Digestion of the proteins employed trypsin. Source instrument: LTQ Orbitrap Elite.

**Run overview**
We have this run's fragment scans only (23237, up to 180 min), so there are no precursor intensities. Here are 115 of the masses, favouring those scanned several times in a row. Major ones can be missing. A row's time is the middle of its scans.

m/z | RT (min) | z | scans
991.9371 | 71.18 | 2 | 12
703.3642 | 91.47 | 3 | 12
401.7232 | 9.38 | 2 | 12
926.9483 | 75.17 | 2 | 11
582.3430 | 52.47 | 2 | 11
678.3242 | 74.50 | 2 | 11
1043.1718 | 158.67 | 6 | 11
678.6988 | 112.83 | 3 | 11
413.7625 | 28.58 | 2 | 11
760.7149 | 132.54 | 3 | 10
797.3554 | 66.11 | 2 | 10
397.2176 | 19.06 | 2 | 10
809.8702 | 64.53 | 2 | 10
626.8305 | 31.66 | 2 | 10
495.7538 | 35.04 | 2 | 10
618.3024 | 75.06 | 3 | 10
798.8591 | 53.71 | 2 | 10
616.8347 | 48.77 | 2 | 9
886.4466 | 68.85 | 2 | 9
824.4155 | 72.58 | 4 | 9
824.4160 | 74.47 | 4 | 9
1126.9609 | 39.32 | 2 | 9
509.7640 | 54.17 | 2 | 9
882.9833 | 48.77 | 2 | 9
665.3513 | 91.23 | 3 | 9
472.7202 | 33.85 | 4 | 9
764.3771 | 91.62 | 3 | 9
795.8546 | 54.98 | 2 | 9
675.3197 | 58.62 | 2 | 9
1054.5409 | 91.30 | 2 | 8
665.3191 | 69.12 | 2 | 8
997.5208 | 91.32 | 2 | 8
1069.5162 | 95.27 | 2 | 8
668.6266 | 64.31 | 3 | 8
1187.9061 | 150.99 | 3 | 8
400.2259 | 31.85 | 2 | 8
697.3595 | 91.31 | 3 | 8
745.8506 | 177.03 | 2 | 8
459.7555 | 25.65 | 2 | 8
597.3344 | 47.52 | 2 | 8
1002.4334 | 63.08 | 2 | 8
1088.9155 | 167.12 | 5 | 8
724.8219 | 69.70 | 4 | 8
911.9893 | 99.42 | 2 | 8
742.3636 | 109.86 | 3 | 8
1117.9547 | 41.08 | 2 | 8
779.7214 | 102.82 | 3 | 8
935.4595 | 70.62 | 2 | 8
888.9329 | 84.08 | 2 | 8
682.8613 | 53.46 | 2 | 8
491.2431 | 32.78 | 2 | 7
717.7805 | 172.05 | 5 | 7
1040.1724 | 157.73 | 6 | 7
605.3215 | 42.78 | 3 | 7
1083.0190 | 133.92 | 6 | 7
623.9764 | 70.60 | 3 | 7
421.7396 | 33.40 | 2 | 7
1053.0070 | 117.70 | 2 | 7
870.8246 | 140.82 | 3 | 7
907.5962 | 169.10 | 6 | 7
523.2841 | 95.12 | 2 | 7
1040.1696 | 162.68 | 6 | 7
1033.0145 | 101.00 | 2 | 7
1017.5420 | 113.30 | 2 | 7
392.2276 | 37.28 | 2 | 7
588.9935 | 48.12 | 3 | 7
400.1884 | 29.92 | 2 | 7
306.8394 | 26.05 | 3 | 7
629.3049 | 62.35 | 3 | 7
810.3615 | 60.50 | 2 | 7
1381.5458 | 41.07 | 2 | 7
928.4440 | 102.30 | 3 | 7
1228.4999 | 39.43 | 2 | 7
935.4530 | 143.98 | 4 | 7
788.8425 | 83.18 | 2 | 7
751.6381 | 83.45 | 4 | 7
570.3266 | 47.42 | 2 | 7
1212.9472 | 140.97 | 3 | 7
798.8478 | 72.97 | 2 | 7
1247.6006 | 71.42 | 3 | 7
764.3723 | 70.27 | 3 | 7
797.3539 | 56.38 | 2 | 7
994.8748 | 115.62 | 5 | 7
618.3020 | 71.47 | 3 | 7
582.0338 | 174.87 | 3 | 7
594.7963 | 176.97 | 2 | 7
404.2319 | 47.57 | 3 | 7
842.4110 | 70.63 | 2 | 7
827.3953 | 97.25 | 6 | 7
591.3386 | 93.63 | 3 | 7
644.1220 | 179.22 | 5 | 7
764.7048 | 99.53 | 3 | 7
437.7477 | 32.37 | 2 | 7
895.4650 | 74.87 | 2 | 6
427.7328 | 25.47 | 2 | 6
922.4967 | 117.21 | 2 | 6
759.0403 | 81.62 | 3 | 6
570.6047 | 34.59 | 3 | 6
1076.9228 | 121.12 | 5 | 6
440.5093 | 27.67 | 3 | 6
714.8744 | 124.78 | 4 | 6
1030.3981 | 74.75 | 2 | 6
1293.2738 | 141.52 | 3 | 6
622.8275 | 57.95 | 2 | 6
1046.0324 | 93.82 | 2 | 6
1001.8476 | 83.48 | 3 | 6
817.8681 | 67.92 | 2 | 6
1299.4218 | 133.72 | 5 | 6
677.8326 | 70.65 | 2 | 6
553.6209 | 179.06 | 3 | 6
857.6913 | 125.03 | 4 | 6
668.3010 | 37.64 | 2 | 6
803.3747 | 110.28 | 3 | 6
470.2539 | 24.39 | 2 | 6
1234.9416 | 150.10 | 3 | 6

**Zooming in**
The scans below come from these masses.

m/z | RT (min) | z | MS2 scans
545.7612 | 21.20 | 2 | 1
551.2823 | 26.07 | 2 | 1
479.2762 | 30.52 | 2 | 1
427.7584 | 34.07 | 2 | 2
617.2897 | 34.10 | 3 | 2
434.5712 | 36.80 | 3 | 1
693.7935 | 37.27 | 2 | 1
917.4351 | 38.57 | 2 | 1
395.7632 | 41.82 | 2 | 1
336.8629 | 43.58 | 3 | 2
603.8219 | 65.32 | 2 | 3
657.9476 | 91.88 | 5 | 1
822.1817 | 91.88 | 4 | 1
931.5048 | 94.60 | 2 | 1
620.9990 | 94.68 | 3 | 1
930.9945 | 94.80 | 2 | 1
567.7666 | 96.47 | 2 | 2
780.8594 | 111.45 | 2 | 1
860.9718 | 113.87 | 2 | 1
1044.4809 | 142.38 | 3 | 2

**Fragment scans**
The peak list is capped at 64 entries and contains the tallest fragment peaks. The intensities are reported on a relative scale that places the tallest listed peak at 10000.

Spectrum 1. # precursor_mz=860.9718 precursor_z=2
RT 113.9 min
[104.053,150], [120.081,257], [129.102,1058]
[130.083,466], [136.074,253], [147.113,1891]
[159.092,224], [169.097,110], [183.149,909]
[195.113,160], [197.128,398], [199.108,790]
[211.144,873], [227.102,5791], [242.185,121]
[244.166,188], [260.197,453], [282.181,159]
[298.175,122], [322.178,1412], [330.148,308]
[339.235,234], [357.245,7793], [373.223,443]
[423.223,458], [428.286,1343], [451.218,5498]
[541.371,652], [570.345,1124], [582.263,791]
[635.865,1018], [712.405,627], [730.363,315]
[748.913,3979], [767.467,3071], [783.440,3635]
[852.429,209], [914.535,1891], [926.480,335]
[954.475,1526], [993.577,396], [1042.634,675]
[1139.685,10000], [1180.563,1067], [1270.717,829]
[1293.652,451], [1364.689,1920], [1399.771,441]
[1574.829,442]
Labelled peaks: 147.11 y1; 260.20 y2; 428.29 y4; 541.37 y5; 767.47 y7; 914.54 y8; 1042.63 y9; 1139.69 y10; 570.35 y10^2+; 1270.72 y11; 635.87 y11^2+; 1399.77 y12; 748.91 y13^2+; 322.18 b3; 451.22 b4; 582.26 b5; 954.48 b8; 1180.56 b10; 1293.65 b11; 1364.69 b12; 1574.83 b14; 129.10 y1-H2O; 242.19 y2-H2O; 197.13 a2; 423.22 a4; 926.48 a8; 169.10 AP internal; 183.15 IP-CO internal; 199.11 PE-CO internal; 211.14 IP internal; 227.10 PE internal; 282.18 LAP internal; 373.22 PKF internal; 712.41 PKFPEL internal; 730.36 PEMPKF internal; 104.05 Imm-M; 120.08 Imm-F
Candidate sequences:
* [Gln->pyro-Glu]-QIPEMPKFPELAPIK, near certain, 99%

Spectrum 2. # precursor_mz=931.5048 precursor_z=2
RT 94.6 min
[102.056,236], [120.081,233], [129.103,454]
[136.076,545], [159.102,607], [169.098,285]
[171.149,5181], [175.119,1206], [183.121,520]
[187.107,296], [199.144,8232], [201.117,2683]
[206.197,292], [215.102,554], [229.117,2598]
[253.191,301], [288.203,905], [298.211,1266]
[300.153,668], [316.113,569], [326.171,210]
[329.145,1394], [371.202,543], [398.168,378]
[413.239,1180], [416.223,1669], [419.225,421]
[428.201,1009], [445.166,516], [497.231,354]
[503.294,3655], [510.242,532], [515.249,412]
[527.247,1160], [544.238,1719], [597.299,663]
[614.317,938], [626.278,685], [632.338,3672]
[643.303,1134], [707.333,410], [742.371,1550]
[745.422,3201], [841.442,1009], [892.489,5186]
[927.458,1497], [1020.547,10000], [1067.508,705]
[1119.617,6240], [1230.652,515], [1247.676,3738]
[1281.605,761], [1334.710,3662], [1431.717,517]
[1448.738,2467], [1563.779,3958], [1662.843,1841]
Labelled peaks: 175.12 y1; 288.20 y2; 503.29 y4; 632.34 y5; 745.42 y6; 892.49 y7; 1020.55 y8; 1119.62 y9; 1247.68 y10; 1334.71 y11; 1448.74 y12; 1563.78 y13; 1662.84 y14; 199.14 b2; 298.21 b3; 413.24 b4; 614.32 b6; 742.37 b7; 841.44 b8; 1230.65 y10-NH3; 1431.72 y12-NH3; 171.15 a2; 187.11 VD-CO internal; 215.10 VD internal; 329.15 VDN internal; 445.17 DNSQ internal; 102.06 Imm-E; 120.08 Imm-F
Candidate sequences:
* VVVDNSQVQFLESQLR picked at isotope +1, very likely, 90%

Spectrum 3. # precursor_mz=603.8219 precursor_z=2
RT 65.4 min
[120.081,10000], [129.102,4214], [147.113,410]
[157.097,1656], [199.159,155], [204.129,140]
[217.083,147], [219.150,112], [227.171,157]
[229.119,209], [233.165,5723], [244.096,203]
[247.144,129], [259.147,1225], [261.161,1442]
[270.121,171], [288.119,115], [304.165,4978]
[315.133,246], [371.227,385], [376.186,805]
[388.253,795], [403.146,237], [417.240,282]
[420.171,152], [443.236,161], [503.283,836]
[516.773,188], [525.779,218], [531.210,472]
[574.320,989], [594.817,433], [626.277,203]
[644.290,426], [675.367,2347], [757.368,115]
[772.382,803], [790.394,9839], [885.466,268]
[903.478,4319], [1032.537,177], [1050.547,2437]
Labelled peaks: 147.11 y1; 388.25 y3; 503.28 y4; 574.32 y5; 675.37 y6; 790.39 y7; 903.48 y8; 1050.55 y9; 525.78 y9^2+; 157.10 b2; 304.17 b3; 371.23 y3-NH3; 772.38 y7-H2O; 885.47 y8-H2O; 443.24 y8-H2O^2+; 1032.54 y9-H2O; 516.77 y9-H2O^2+; 129.10 a2; 594.82 p-H2O^2+; 217.08 DT internal; 219.15 VF-CO internal; 229.12 ID internal; 233.17 FI-CO internal; 247.14 VF internal; 261.16 FI internal; 288.12 DTA internal; 376.19 FID internal; 403.15 DTAD internal; 120.08 Imm-F
Candidate sequences:
* GVFIDTADQLK, near certain, 99%

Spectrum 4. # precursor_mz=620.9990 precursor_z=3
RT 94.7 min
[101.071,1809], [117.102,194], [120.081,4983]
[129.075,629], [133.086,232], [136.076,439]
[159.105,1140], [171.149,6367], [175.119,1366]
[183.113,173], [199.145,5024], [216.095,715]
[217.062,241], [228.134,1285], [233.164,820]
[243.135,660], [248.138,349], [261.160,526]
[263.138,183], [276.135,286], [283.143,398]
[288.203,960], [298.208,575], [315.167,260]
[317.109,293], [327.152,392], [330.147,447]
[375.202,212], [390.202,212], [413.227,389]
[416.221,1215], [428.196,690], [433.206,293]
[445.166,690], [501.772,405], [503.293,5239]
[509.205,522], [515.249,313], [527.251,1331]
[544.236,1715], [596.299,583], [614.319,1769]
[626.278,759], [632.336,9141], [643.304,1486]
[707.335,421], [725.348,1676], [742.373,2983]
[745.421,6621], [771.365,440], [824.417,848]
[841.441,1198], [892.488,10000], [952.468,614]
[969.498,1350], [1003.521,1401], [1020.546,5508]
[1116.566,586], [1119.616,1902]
Labelled peaks: 175.12 y1; 288.20 y2; 503.29 y4; 632.34 y5; 745.42 y6; 892.49 y7; 1020.55 y8; 1119.62 y9; 199.15 b2; 614.32 b6; 742.37 b7; 841.44 b8; 969.50 b9; 1116.57 b10; 1003.52 y8-NH3; 501.77 y8-H2O^2+; 596.30 b6-H2O; 725.35 b7-NH3; 824.42 b8-NH3; 952.47 b9-NH3; 171.15 a2; 228.13 QV internal; 233.16 FL-CO internal; 243.14 LE internal; 248.14 QF-CO internal; 261.16 FL internal; 276.14 QF internal; 315.17 SQV internal; 317.11 DNS internal; 375.20 VQF internal; 390.20 FLE internal; 445.17 DNSQ internal; 101.07 Imm-Q; 120.08 Imm-F
Candidate sequences:
* VVVDNSQVQFLESQLR, near certain, 99%

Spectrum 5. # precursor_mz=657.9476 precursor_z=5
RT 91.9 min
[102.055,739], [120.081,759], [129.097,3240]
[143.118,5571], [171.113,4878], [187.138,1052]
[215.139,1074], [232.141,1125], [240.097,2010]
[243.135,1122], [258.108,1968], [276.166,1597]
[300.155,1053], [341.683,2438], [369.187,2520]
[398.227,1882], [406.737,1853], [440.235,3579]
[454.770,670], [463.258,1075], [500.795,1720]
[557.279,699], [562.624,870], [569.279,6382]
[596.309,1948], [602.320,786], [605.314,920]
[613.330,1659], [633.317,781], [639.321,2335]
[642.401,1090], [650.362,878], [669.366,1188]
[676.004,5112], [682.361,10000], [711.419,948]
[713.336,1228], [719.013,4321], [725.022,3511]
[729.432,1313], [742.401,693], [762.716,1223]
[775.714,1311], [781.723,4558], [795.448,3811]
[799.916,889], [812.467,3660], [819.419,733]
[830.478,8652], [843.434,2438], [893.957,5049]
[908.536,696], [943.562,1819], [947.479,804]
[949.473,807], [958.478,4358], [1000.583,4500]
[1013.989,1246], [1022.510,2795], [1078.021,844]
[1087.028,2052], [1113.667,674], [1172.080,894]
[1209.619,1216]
Labelled peaks: 232.14 y2; 440.24 y4; 569.28 y5; 682.36 y6; 341.68 y6^2+; 795.45 y7; 398.23 y7^2+; 908.54 y8; 454.77 y8^2+; 1209.62 y11; 605.31 y11^2+; 669.37 y12^2+; 799.92 y14^2+; 843.43 y15^2+; 562.62 y15^3+; 893.96 y16^2+; 596.31 y16^3+; 958.48 y17^2+; 639.32 y17^3+; 1022.51 y18^2+; 1087.03 y19^2+; 725.02 y19^3+; 762.72 y20^3+; 1172.08 y21^2+; 781.72 y21^3+; 819.42 y22^3+; 947.48 y26^3+; 171.11 b2; 642.40 b6; 729.43 b7; 830.48 b8; 943.56 b9; 1000.58 b10; 500.80 b10^2+; 1113.67 b11; 949.47 y17-H2O^2+; 1013.99 y18-NH3^2+; 1078.02 y19-H2O^2+; 711.42 b7-H2O; 812.47 b8-H2O; 406.74 b8-H2O^2+; 143.12 a2; 215.14 TI internal; 240.10 EQ-H2O internal; 243.14 LE internal; 258.11 EQ internal; 300.16 GLE internal; 102.06 Imm-E; 120.08 Imm-F
Candidate sequences:
* VAFKPVSTIGLEQETSNFKGEDIILEAHGR, near certain, 99%

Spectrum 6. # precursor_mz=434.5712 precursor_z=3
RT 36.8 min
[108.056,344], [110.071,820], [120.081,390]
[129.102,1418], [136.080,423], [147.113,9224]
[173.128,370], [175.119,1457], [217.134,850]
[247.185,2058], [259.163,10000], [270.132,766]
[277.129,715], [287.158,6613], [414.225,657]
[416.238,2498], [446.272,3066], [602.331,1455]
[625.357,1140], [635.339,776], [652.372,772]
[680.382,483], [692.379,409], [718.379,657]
Labelled peaks: no assignments
Candidate sequences: none found

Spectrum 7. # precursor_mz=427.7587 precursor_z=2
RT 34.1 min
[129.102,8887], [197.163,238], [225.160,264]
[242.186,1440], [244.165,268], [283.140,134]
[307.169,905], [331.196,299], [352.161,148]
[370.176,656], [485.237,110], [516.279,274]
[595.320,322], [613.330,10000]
Labelled peaks: 613.33 y5; 307.17 y5^2+; 242.19 b2; 595.32 b5; 129.10 y1-H2O; 225.16 b2-NH3
Candidate sequences:
* KLDTHIK, long shot, 35%
* other, likely, 65%

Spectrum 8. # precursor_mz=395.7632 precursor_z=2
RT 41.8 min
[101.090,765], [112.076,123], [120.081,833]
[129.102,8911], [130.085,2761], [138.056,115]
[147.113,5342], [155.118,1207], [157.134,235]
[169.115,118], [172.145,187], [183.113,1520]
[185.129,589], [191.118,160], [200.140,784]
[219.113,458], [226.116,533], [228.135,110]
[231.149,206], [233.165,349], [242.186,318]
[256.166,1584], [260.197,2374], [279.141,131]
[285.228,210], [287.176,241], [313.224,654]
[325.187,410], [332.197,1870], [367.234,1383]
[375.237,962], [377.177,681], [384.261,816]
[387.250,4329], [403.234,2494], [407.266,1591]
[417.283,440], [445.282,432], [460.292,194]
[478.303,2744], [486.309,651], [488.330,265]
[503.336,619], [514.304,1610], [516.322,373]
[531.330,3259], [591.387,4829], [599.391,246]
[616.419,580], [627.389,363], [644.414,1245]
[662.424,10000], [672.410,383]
Labelled peaks: 147.11 y1; 260.20 y2; 407.27 y3; 478.30 y4; 591.39 y5; 662.42 y6; 200.14 b2; 313.22 b3; 384.26 b4; 531.33 b5; 644.41 b6; 129.10 y1-H2O; 130.09 y1-NH3; 242.19 y2-H2O; 460.29 y4-H2O; 183.11 b2-NH3; 367.23 b4-NH3; 514.30 b5-NH3; 627.39 b6-NH3; 172.15 a2; 285.23 a3; 503.34 a5; 616.42 a6; 387.25 p-NH3^2+; 157.13 AI-CO internal; 185.13 AI internal; 191.12 AF-CO internal; 219.11 AF internal; 256.17 AIA internal; 332.20 IAF internal; 403.23 AIAF internal; 445.28 IAFI internal; 120.08 Imm-F
Candidate sequences:
* KAIAFIK, near certain, 99%

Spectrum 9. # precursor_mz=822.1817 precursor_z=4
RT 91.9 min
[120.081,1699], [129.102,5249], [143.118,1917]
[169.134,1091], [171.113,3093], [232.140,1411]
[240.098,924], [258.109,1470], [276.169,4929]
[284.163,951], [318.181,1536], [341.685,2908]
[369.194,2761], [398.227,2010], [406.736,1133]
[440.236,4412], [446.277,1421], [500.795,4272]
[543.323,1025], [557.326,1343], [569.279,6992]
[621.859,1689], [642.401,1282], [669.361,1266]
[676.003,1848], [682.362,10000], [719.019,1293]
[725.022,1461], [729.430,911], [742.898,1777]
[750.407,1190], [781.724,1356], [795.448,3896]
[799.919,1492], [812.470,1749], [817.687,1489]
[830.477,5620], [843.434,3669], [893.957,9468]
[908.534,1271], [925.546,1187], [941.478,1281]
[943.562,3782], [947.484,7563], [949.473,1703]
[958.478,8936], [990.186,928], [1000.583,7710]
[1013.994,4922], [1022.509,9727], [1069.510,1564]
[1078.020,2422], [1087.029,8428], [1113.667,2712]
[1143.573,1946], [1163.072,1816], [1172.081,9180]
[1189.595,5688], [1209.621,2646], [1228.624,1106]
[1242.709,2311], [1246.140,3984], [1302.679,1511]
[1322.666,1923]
Same neutral mass as scan 5, in a different charge state and at about the same time. Shared peaks include that scan's y16^2+, y17^2+, y18^2+, y19^2+, y19^3+, y21^2+, y21^3+ and y26^3+.
Labelled peaks: 232.14 y2; 440.24 y4; 569.28 y5; 682.36 y6; 341.69 y6^2+; 795.45 y7; 398.23 y7^2+; 908.53 y8; 1209.62 y11; 669.36 y12^2+; 742.90 y13^2+; 799.92 y14^2+; 843.43 y15^2+; 893.96 y16^2+; 958.48 y17^2+; 1022.51 y18^2+; 1087.03 y19^2+; 725.02 y19^3+; 1143.57 y20^2+; 1172.08 y21^2+; 781.72 y21^3+; 1228.62 y22^2+; 1322.67 y24^2+; 947.48 y26^3+; 990.19 y27^3+; 171.11 b2; 318.18 b3; 446.28 b4; 642.40 b6; 729.43 b7; 830.48 b8; 943.56 b9; 1000.58 b10; 500.80 b10^2+; 1113.67 b11; 1242.71 b12; 621.86 b12^2+; 750.41 b14^2+; 1189.60 b22^2+; 1246.14 b23^2+; 1302.68 b24^2+; 949.47 y17-H2O^2+; 1013.99 y18-NH3^2+; 1078.02 y19-H2O^2+; 1163.07 y21-H2O^2+; 812.47 b8-H2O; 406.74 b8-H2O^2+; 925.55 b9-H2O; 143.12 a2; 817.69 p-H2O^4+; 240.10 EQ-H2O internal; 258.11 EQ internal; 276.17 FK internal; 284.16 PVS internal; 120.08 Imm-F
Candidate sequences:
* VAFKPVSTIGLEQETSNFKGEDIILEAHGR, near certain, 99%

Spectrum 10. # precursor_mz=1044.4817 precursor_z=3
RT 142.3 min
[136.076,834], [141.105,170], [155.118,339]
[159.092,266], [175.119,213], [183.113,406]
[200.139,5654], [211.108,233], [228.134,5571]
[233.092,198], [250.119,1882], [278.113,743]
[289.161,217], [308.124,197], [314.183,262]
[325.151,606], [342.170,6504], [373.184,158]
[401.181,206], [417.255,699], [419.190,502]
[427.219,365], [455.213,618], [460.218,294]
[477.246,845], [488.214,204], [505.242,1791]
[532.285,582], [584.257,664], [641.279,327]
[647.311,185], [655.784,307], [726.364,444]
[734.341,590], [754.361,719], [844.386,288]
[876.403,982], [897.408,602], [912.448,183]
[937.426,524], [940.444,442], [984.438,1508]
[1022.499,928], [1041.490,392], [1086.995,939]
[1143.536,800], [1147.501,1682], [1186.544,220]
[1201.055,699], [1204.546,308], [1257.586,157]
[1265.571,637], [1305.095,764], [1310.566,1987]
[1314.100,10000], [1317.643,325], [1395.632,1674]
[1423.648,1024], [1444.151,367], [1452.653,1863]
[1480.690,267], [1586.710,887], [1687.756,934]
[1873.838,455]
Labelled peaks: 175.12 y1; 289.16 y2; 417.26 y3; 532.29 y4; 647.31 y5; 734.34 y6; 897.41 y7; 984.44 y8; 1147.50 y9; 1310.57 y10; 655.78 y10^2+; 1423.65 y11; 1586.71 y12; 1687.76 y13; 844.39 y13^2+; 1873.84 y14; 937.43 y14^2+; 1087.00 y17^2+; 1143.54 y18^2+; 1201.06 y19^2+; 1265.57 y20^2+; 1314.10 y21^2+; 1395.63 y22^2+; 1452.65 y23^2+; 228.13 b2; 505.24 b4; 1305.10 y21-H2O^2+; 1444.15 y23-NH3^2+; 211.11 b2-NH3; 325.15 b3-NH3; 488.21 b4-NH3; 200.14 a2; 314.18 a3; 477.25 a4; 250.12 NY-CO internal; 278.11 NY internal; 455.21 PEDI internal; 584.26 PEDIE internal; 641.28 PEDIEG internal; 136.08 Imm-Y; 159.09 Imm-W
Candidate sequences:
* NINYPEDIEGLWTYLYYSYSDDKNR, near certain, 99%

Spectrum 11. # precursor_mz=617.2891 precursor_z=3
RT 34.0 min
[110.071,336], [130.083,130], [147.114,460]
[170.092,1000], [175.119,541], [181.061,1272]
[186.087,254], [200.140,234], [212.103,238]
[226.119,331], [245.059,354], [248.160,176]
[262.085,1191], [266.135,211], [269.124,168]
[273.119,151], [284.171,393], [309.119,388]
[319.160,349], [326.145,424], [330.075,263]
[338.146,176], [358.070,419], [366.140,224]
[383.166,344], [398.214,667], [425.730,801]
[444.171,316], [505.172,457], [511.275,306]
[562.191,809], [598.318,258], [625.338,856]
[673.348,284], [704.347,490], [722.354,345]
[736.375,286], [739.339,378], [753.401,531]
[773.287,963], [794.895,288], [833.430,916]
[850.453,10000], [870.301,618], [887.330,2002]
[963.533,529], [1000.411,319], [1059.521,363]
Labelled peaks: 147.11 y1; 284.17 y2; 398.21 y3; 625.34 y5; 753.40 y6; 850.45 y7; 425.73 y7^2+; 963.53 y8; 673.35 y12^2+; 794.90 y15^2+; 262.09 b2; 505.17 b5; 562.19 b6; 773.29 b8; 887.33 b9; 1000.41 b10; 736.38 y6-NH3; 833.43 y7-NH3; 245.06 b2-NH3; 870.30 b9-NH3; 186.09 GAG internal; 212.10 PN internal; 226.12 PQ internal; 269.12 GPN internal; 326.15 PNN internal; 383.17 GPNN internal; 704.35 PQNINH internal; 110.07 Imm-H
Candidate sequences:
* NM[Oxidation]N[Deamidated]GAGPNNLPQNINHK, very likely, 95%

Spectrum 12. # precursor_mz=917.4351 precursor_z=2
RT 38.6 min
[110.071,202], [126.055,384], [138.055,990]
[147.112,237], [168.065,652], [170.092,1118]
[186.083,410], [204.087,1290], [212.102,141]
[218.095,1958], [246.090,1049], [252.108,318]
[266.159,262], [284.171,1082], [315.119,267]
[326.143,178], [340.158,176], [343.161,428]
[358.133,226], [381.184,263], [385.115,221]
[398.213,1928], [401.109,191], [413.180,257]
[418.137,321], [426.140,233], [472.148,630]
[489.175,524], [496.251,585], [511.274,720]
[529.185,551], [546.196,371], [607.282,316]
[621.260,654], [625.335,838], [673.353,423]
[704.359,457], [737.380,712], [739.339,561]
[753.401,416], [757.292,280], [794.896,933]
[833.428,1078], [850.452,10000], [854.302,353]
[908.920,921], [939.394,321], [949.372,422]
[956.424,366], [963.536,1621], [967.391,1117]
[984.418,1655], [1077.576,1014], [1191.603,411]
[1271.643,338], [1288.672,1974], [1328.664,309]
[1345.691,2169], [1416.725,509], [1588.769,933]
Against scan 11, the neutral mass is about 15.99 Da lighter. Shared peaks include scan 11's y2, y3, y5, y6, y7, y8, y12^2+ and y15^2+. Moved by the same mass: scan 11's b2 to 246.09, b5 to 489.18, b6 to 546.20, b8 to 757.29, b10 to 984.42.
Labelled peaks: 147.11 y1; 284.17 y2; 398.21 y3; 625.34 y5; 753.40 y6; 850.45 y7; 963.54 y8; 1077.58 y9; 1288.67 y11; 1345.69 y12; 673.35 y12^2+; 1416.73 y13; 737.38 y14^2+; 1588.77 y15; 794.90 y15^2+; 246.09 b2; 418.14 b4; 489.18 b5; 546.20 b6; 757.29 b8; 984.42 b10; 266.16 y2-H2O; 381.18 y3-NH3; 833.43 y7-NH3; 1271.64 y11-NH3; 1328.66 y12-NH3; 401.11 b4-NH3; 472.15 b5-NH3; 854.30 b9-NH3; 967.39 b10-NH3; 218.10 a2; 956.42 a10; 908.92 p-NH3^2+; 212.10 PN internal; 252.11 NH internal; 326.14 PNN internal; 340.16 PQN internal; 110.07 Imm-H
Candidate sequences:
* NMN[Deamidated]GAGPNNLPQNINHK, near certain, 98%

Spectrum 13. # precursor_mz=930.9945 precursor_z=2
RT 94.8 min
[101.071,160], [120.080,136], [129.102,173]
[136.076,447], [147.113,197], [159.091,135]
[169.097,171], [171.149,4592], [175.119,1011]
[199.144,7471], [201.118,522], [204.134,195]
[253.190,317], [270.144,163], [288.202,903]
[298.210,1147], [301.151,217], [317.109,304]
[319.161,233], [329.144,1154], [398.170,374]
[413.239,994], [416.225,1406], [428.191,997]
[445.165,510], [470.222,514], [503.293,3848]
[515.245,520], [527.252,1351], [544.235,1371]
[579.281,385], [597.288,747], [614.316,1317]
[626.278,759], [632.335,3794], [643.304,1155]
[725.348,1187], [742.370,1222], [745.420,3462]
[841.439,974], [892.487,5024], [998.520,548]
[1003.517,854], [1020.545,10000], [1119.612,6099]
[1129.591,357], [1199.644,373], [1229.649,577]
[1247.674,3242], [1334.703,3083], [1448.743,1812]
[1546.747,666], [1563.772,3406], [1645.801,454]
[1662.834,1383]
The same neutral mass as scan 4, at another charge and at about the same time. The peaks in common include that scan's y1, y2, y4, y5, y6, y7, y8 and y9.
Labelled peaks: 175.12 y1; 288.20 y2; 503.29 y4; 632.34 y5; 745.42 y6; 892.49 y7; 1020.55 y8; 1119.61 y9; 1247.67 y10; 1334.70 y11; 1448.74 y12; 1563.77 y13; 1662.83 y14; 199.14 b2; 298.21 b3; 413.24 b4; 614.32 b6; 742.37 b7; 841.44 b8; 1229.65 b11; 1003.52 y8-NH3; 1546.75 y13-NH3; 1645.80 y14-NH3; 597.29 b6-NH3; 725.35 b7-NH3; 171.15 a2; 317.11 DNS internal; 329.14 VDN internal; 445.17 DNSQ internal; 101.07 Imm-Q; 120.08 Imm-F
Candidate sequences:
* VVVDNSQVQFLESQLR, near certain, 99%

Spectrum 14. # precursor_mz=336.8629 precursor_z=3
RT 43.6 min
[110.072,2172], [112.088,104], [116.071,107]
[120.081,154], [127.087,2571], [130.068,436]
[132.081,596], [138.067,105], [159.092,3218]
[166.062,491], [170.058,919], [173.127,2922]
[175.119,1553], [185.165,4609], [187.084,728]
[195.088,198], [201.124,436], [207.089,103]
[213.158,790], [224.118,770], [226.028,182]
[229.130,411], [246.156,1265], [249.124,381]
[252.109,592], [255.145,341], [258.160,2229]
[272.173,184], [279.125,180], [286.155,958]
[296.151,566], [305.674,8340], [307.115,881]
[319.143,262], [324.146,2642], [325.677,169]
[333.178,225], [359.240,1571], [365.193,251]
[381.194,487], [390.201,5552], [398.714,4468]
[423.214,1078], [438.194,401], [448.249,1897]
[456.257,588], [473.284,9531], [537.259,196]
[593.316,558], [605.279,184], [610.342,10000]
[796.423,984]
Labelled peaks: 175.12 y1; 246.16 y2; 359.24 y3; 473.28 y4; 610.34 y5; 305.67 y5^2+; 796.42 y6; 398.71 y6^2+; 448.25 y7^2+; 213.16 b2; 325.68 b5^2+; 229.13 y2-NH3; 456.26 y4-NH3; 593.32 y5-NH3; 390.20 y6-NH3^2+; 185.17 a2; 252.11 HN internal; 258.16 VW-CO internal; 286.16 VW internal; 296.15 WH-CO internal; 324.15 WH internal; 365.19 HNI internal; 423.21 VWH internal; 537.26 VWHN internal; 110.07 Imm-H; 112.09 Imm-R-NH3; 159.09 Imm-W
Candidate sequences:
* IVWHNIAR, near certain, 99%

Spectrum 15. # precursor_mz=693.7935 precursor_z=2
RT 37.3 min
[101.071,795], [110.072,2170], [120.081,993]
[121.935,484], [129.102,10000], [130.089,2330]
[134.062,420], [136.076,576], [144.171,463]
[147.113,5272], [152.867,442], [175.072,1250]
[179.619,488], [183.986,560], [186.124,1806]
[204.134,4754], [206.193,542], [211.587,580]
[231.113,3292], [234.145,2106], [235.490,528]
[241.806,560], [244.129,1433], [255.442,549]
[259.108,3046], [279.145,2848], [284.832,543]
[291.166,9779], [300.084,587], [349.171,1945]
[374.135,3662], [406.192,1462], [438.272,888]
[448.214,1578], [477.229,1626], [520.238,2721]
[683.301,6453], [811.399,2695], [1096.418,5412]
Labelled peaks: 147.11 y1; 204.13 y2; 291.17 y3; 406.19 y4; 520.24 y5; 683.30 y6; 811.40 y7; 259.11 b2; 374.14 b3; 1096.42 b9; 129.10 y1-H2O; 130.09 y1-NH3; 186.12 y2-H2O; 231.11 a2; 244.13 DK internal; 101.07 Imm-Q; 120.08 Imm-F; 136.08 Imm-Y
Candidate sequences:
* [Gln->pyro-Glu]-QFDSDKYNDSGK, near certain, 99%

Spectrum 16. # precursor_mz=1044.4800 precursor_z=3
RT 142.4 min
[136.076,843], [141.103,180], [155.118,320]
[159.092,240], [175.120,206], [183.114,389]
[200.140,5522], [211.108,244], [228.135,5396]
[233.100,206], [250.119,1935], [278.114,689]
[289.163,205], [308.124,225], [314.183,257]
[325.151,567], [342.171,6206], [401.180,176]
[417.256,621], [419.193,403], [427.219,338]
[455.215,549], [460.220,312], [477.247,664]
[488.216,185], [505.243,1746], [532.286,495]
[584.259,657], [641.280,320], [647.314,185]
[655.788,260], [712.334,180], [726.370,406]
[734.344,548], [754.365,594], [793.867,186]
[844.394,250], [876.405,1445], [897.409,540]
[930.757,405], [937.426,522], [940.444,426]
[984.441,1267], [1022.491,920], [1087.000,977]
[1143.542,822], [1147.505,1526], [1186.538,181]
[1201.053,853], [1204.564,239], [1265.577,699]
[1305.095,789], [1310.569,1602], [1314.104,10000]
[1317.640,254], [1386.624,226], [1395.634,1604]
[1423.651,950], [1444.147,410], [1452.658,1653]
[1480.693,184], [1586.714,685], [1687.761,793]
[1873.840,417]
Same precursor as scan 10 and at about the same time. Shared peaks include scan 10's y14^2+, y17^2+, y18^2+, y19^2+, y20^2+, y21^2+, y22^2+ and y23^2+.
Labelled peaks: 175.12 y1; 289.16 y2; 417.26 y3; 532.29 y4; 647.31 y5; 734.34 y6; 897.41 y7; 984.44 y8; 1147.51 y9; 1310.57 y10; 655.79 y10^2+; 1423.65 y11; 712.33 y11^2+; 1586.71 y12; 793.87 y12^2+; 1687.76 y13; 844.39 y13^2+; 1873.84 y14; 937.43 y14^2+; 1087.00 y17^2+; 1143.54 y18^2+; 1201.05 y19^2+; 1265.58 y20^2+; 1314.10 y21^2+; 1395.63 y22^2+; 930.76 y22^3+; 1452.66 y23^2+; 228.14 b2; 505.24 b4; 1305.10 y21-H2O^2+; 1386.62 y22-H2O^2+; 1444.15 y23-NH3^2+; 211.11 b2-NH3; 325.15 b3-NH3; 488.22 b4-NH3; 200.14 a2; 314.18 a3; 477.25 a4; 250.12 NY-CO internal; 278.11 NY internal; 455.22 PEDI internal; 584.26 PEDIE internal; 641.28 PEDIEG internal; 136.08 Imm-Y; 159.09 Imm-W
Candidate sequences:
* NINYPEDIEGLWTYLYYSYSDDKNR, near certain, 99%

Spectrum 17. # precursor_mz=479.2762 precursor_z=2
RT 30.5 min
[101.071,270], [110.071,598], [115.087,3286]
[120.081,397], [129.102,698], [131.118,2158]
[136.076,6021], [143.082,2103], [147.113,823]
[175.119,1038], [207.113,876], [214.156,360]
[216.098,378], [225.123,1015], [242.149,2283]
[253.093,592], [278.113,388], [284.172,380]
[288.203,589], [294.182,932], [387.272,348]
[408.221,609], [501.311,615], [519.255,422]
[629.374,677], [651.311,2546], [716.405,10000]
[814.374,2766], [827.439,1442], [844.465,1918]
Labelled peaks: 175.12 y1; 288.20 y2; 387.27 y3; 501.31 y4; 629.37 y5; 716.41 y6; 844.47 y7; 242.15 b2; 827.44 y7-NH3; 225.12 b2-NH3; 214.16 a2; 216.10 QS internal; 101.07 Imm-Q
Candidate sequences:
* IQSQNVLR, near certain, 99%

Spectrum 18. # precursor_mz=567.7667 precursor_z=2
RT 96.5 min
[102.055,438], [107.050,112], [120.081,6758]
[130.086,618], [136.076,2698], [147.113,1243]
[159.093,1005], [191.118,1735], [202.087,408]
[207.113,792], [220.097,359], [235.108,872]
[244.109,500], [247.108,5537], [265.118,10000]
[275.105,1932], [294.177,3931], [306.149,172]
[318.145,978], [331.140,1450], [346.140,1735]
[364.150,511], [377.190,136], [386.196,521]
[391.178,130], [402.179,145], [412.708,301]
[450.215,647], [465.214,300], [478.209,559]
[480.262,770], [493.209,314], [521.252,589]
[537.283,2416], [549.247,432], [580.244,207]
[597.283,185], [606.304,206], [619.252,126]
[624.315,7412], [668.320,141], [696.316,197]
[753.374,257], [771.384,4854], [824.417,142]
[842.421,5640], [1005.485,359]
Labelled peaks: 147.11 y1; 480.26 y3; 537.28 y4; 624.32 y5; 771.38 y6; 386.20 y6^2+; 842.42 y7; 1005.49 y8; 364.15 b3; 130.09 y1-NH3; 606.30 y5-H2O; 753.37 y6-H2O; 377.19 y6-H2O^2+; 824.42 y7-H2O; 412.71 y7-H2O^2+; 275.11 b2-H2O; 346.14 b3-H2O; 493.21 b4-H2O; 580.24 b5-H2O; 102.06 a1; 265.12 a2; 207.11 YA-CO internal; 235.11 YA internal; 244.11 GW internal; 331.14 SGW internal; 391.18 GWF internal; 478.21 FSGW internal; 120.08 Imm-F; 136.08 Imm-Y; 159.09 Imm-W
Candidate sequences:
* EYAFSGWFK, near certain, 99%

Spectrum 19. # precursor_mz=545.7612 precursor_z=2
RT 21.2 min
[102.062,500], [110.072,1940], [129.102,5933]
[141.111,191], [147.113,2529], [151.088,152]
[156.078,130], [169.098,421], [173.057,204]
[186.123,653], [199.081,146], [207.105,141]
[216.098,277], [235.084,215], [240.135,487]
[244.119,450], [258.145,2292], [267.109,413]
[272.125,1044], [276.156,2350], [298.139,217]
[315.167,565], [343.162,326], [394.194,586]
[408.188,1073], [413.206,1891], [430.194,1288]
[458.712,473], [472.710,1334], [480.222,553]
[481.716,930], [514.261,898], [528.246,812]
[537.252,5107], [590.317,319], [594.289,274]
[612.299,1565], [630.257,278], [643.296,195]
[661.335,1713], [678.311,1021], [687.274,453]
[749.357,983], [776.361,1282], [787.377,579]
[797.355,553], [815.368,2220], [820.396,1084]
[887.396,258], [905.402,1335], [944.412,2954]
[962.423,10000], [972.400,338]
Labelled peaks: 147.11 y1; 276.16 y2; 514.26 y4; 661.34 y5; 776.36 y6; 905.40 y7; 962.42 y8; 481.72 y8^2+; 186.12 b2; 315.17 b3; 430.19 b4; 678.31 b6; 815.37 b7; 408.19 b7^2+; 944.41 b8; 472.71 b8^2+; 129.10 y1-H2O; 258.15 y2-H2O; 887.40 y7-H2O; 169.10 b2-NH3; 298.14 b3-NH3; 797.36 b7-H2O; 787.38 a7; 537.25 p-NH3^2+; 267.11 HE internal; 110.07 Imm-H
Candidate sequences:
* KGEDFTHEK, near certain, 99%

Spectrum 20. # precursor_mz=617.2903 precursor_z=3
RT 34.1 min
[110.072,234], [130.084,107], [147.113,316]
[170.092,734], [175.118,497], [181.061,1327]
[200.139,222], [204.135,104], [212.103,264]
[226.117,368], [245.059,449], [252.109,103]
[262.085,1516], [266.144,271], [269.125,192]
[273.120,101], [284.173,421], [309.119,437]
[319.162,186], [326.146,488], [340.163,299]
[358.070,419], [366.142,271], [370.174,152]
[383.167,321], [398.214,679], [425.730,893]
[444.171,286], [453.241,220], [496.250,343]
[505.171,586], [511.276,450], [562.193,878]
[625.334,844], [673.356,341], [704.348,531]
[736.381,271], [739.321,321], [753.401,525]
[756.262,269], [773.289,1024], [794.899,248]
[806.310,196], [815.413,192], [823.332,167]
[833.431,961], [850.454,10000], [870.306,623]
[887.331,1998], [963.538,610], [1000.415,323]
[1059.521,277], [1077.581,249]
The same precursor as scan 11 and at about the same time. The peaks in common include that scan's y2, y3, y6, y7, y7^2+, y8, y12^2+ and y15^2+.
Labelled peaks: 147.11 y1; 284.17 y2; 398.21 y3; 753.40 y6; 850.45 y7; 425.73 y7^2+; 963.54 y8; 1077.58 y9; 673.36 y12^2+; 794.90 y15^2+; 262.09 b2; 505.17 b5; 562.19 b6; 773.29 b8; 887.33 b9; 1000.42 b10; 736.38 y6-NH3; 833.43 y7-NH3; 245.06 b2-NH3; 756.26 b8-NH3; 823.33 b9-CH4SO; 870.31 b9-NH3; 212.10 PN internal; 226.12 PQ internal; 252.11 NH internal; 269.13 GPN internal; 326.15 PNN internal; 340.16 PQN internal; 383.17 GPNN internal; 704.35 PQNINH internal; 110.07 Imm-H
Candidate sequences:
* NM[Oxidation]N[Deamidated]GAGPNNLPQNINHK, very likely, 95%

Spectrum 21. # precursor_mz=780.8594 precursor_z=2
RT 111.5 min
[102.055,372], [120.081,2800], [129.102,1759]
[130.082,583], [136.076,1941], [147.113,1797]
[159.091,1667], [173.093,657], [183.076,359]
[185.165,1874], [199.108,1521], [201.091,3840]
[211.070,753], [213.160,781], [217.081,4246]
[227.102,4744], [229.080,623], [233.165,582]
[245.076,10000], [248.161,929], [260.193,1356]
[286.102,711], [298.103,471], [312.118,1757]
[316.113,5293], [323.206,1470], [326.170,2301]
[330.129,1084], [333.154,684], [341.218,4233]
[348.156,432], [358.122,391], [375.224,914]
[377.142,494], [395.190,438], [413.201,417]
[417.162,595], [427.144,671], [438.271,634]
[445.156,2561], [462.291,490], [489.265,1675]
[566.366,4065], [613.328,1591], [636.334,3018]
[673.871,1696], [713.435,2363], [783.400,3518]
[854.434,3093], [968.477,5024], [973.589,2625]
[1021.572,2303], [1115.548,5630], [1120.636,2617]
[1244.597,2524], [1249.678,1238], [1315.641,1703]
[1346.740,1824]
Labelled peaks: 147.11 y1; 260.19 y2; 375.22 y3; 489.27 y4; 636.33 y5; 783.40 y6; 854.43 y7; 968.48 y8; 1115.55 y9; 1244.60 y10; 1315.64 y11; 245.08 b2; 316.11 b3; 445.16 b4; 129.10 y1-H2O; 298.10 b3-H2O; 427.14 b4-H2O; 217.08 a2; 417.16 a4; 312.12 EAE-H2O internal; 330.13 EAE internal; 333.15 FNA internal; 348.16 AEF internal; 377.14 FND internal; 102.06 Imm-E; 120.08 Imm-F
Candidate sequences:
* DEAEFNAFFNDLK picked at isotope +1, near certain, 99%

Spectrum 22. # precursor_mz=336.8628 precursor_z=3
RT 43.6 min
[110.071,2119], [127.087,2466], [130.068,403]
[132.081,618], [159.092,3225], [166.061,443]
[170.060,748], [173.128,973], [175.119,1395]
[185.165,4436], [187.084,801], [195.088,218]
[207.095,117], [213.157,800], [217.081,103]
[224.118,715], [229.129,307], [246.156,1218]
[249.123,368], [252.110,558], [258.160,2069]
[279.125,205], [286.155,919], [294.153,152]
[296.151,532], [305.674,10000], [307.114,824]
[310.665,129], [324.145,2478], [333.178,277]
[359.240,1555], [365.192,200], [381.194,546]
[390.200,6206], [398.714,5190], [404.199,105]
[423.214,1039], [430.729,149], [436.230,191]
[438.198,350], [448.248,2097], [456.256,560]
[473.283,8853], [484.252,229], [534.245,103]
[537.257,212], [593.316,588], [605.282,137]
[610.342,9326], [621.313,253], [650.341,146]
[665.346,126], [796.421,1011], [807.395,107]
The same precursor as scan 14 and at about the same time. The peaks in common include that scan's y2, y3, y4, y5, y5^2+, y6, y6^2+ and y7^2+.
Labelled peaks: 175.12 y1; 246.16 y2; 359.24 y3; 473.28 y4; 610.34 y5; 305.67 y5^2+; 796.42 y6; 398.71 y6^2+; 448.25 y7^2+; 213.16 b2; 650.34 b5; 229.13 y2-NH3; 456.26 y4-NH3; 593.32 y5-NH3; 390.20 y6-NH3^2+; 185.17 a2; 252.11 HN internal; 258.16 VW-CO internal; 286.16 VW internal; 296.15 WH-CO internal; 324.15 WH internal; 365.19 HNI internal; 423.21 VWH internal; 436.23 HNIA internal; 537.26 VWHN internal; 110.07 Imm-H; 159.09 Imm-W
Candidate sequences:
* IVWHNIAR, near certain, 99%

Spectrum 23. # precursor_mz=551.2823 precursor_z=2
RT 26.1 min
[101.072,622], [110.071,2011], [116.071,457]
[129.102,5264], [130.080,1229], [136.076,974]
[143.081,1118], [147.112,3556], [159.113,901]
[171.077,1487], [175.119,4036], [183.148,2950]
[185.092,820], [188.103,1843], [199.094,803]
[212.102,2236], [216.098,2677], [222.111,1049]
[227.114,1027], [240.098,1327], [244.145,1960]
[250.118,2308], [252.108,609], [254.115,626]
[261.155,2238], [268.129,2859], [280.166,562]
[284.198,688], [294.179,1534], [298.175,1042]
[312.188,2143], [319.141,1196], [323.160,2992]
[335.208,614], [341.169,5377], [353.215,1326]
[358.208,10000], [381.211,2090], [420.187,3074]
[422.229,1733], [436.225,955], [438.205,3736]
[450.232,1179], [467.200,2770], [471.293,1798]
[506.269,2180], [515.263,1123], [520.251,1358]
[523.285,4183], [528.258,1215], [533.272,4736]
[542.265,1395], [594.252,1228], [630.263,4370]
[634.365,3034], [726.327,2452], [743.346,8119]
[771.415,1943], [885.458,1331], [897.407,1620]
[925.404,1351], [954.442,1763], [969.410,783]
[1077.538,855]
Labelled peaks: 147.11 y1; 261.16 y2; 358.21 y3; 471.29 y4; 771.42 y6; 885.46 y7; 216.10 b2; 467.20 b4; 630.26 b5; 743.35 b6; 954.44 b8; 129.10 y1-H2O; 726.33 b6-NH3; 188.10 a2; 542.27 p-NH3^2+; 528.26 NHYL internal; 110.07 Imm-H; 136.08 Imm-Y
Candidate sequences:
* NTNHYLPNK picked at isotope +1, very likely, 90%

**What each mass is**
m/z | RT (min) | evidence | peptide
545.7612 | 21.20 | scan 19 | KGEDFTHEK
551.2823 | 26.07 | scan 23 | NTNHYLPNK picked at isotope +1
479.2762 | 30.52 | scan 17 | IQSQNVLR
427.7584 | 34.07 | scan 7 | KLDTHIK (only a guess)
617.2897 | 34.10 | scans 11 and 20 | NM[Oxidation]N[Deamidated]GAGPNNLPQNINHK
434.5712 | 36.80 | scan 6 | unknown
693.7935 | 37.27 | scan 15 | [Gln->pyro-Glu]-QFDSDKYNDSGK
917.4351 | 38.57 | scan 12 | NMN[Deamidated]GAGPNNLPQNINHK
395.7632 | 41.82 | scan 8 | KAIAFIK
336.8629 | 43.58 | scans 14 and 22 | IVWHNIAR
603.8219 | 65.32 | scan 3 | GVFIDTADQLK
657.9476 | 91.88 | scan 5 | VAFKPVSTIGLEQETSNFKGEDIILEAHGR
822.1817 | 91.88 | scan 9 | VAFKPVSTIGLEQETSNFKGEDIILEAHGR
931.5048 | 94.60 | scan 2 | VVVDNSQVQFLESQLR picked at isotope +1
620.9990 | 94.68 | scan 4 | VVVDNSQVQFLESQLR
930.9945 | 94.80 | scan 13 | VVVDNSQVQFLESQLR
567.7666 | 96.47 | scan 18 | EYAFSGWFK
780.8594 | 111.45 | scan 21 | DEAEFNAFFNDLK picked at isotope +1
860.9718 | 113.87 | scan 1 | [Gln->pyro-Glu]-QIPEMPKFPELAPIK
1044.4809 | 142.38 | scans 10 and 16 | NINYPEDIEGLWTYLYYSYSDDKNR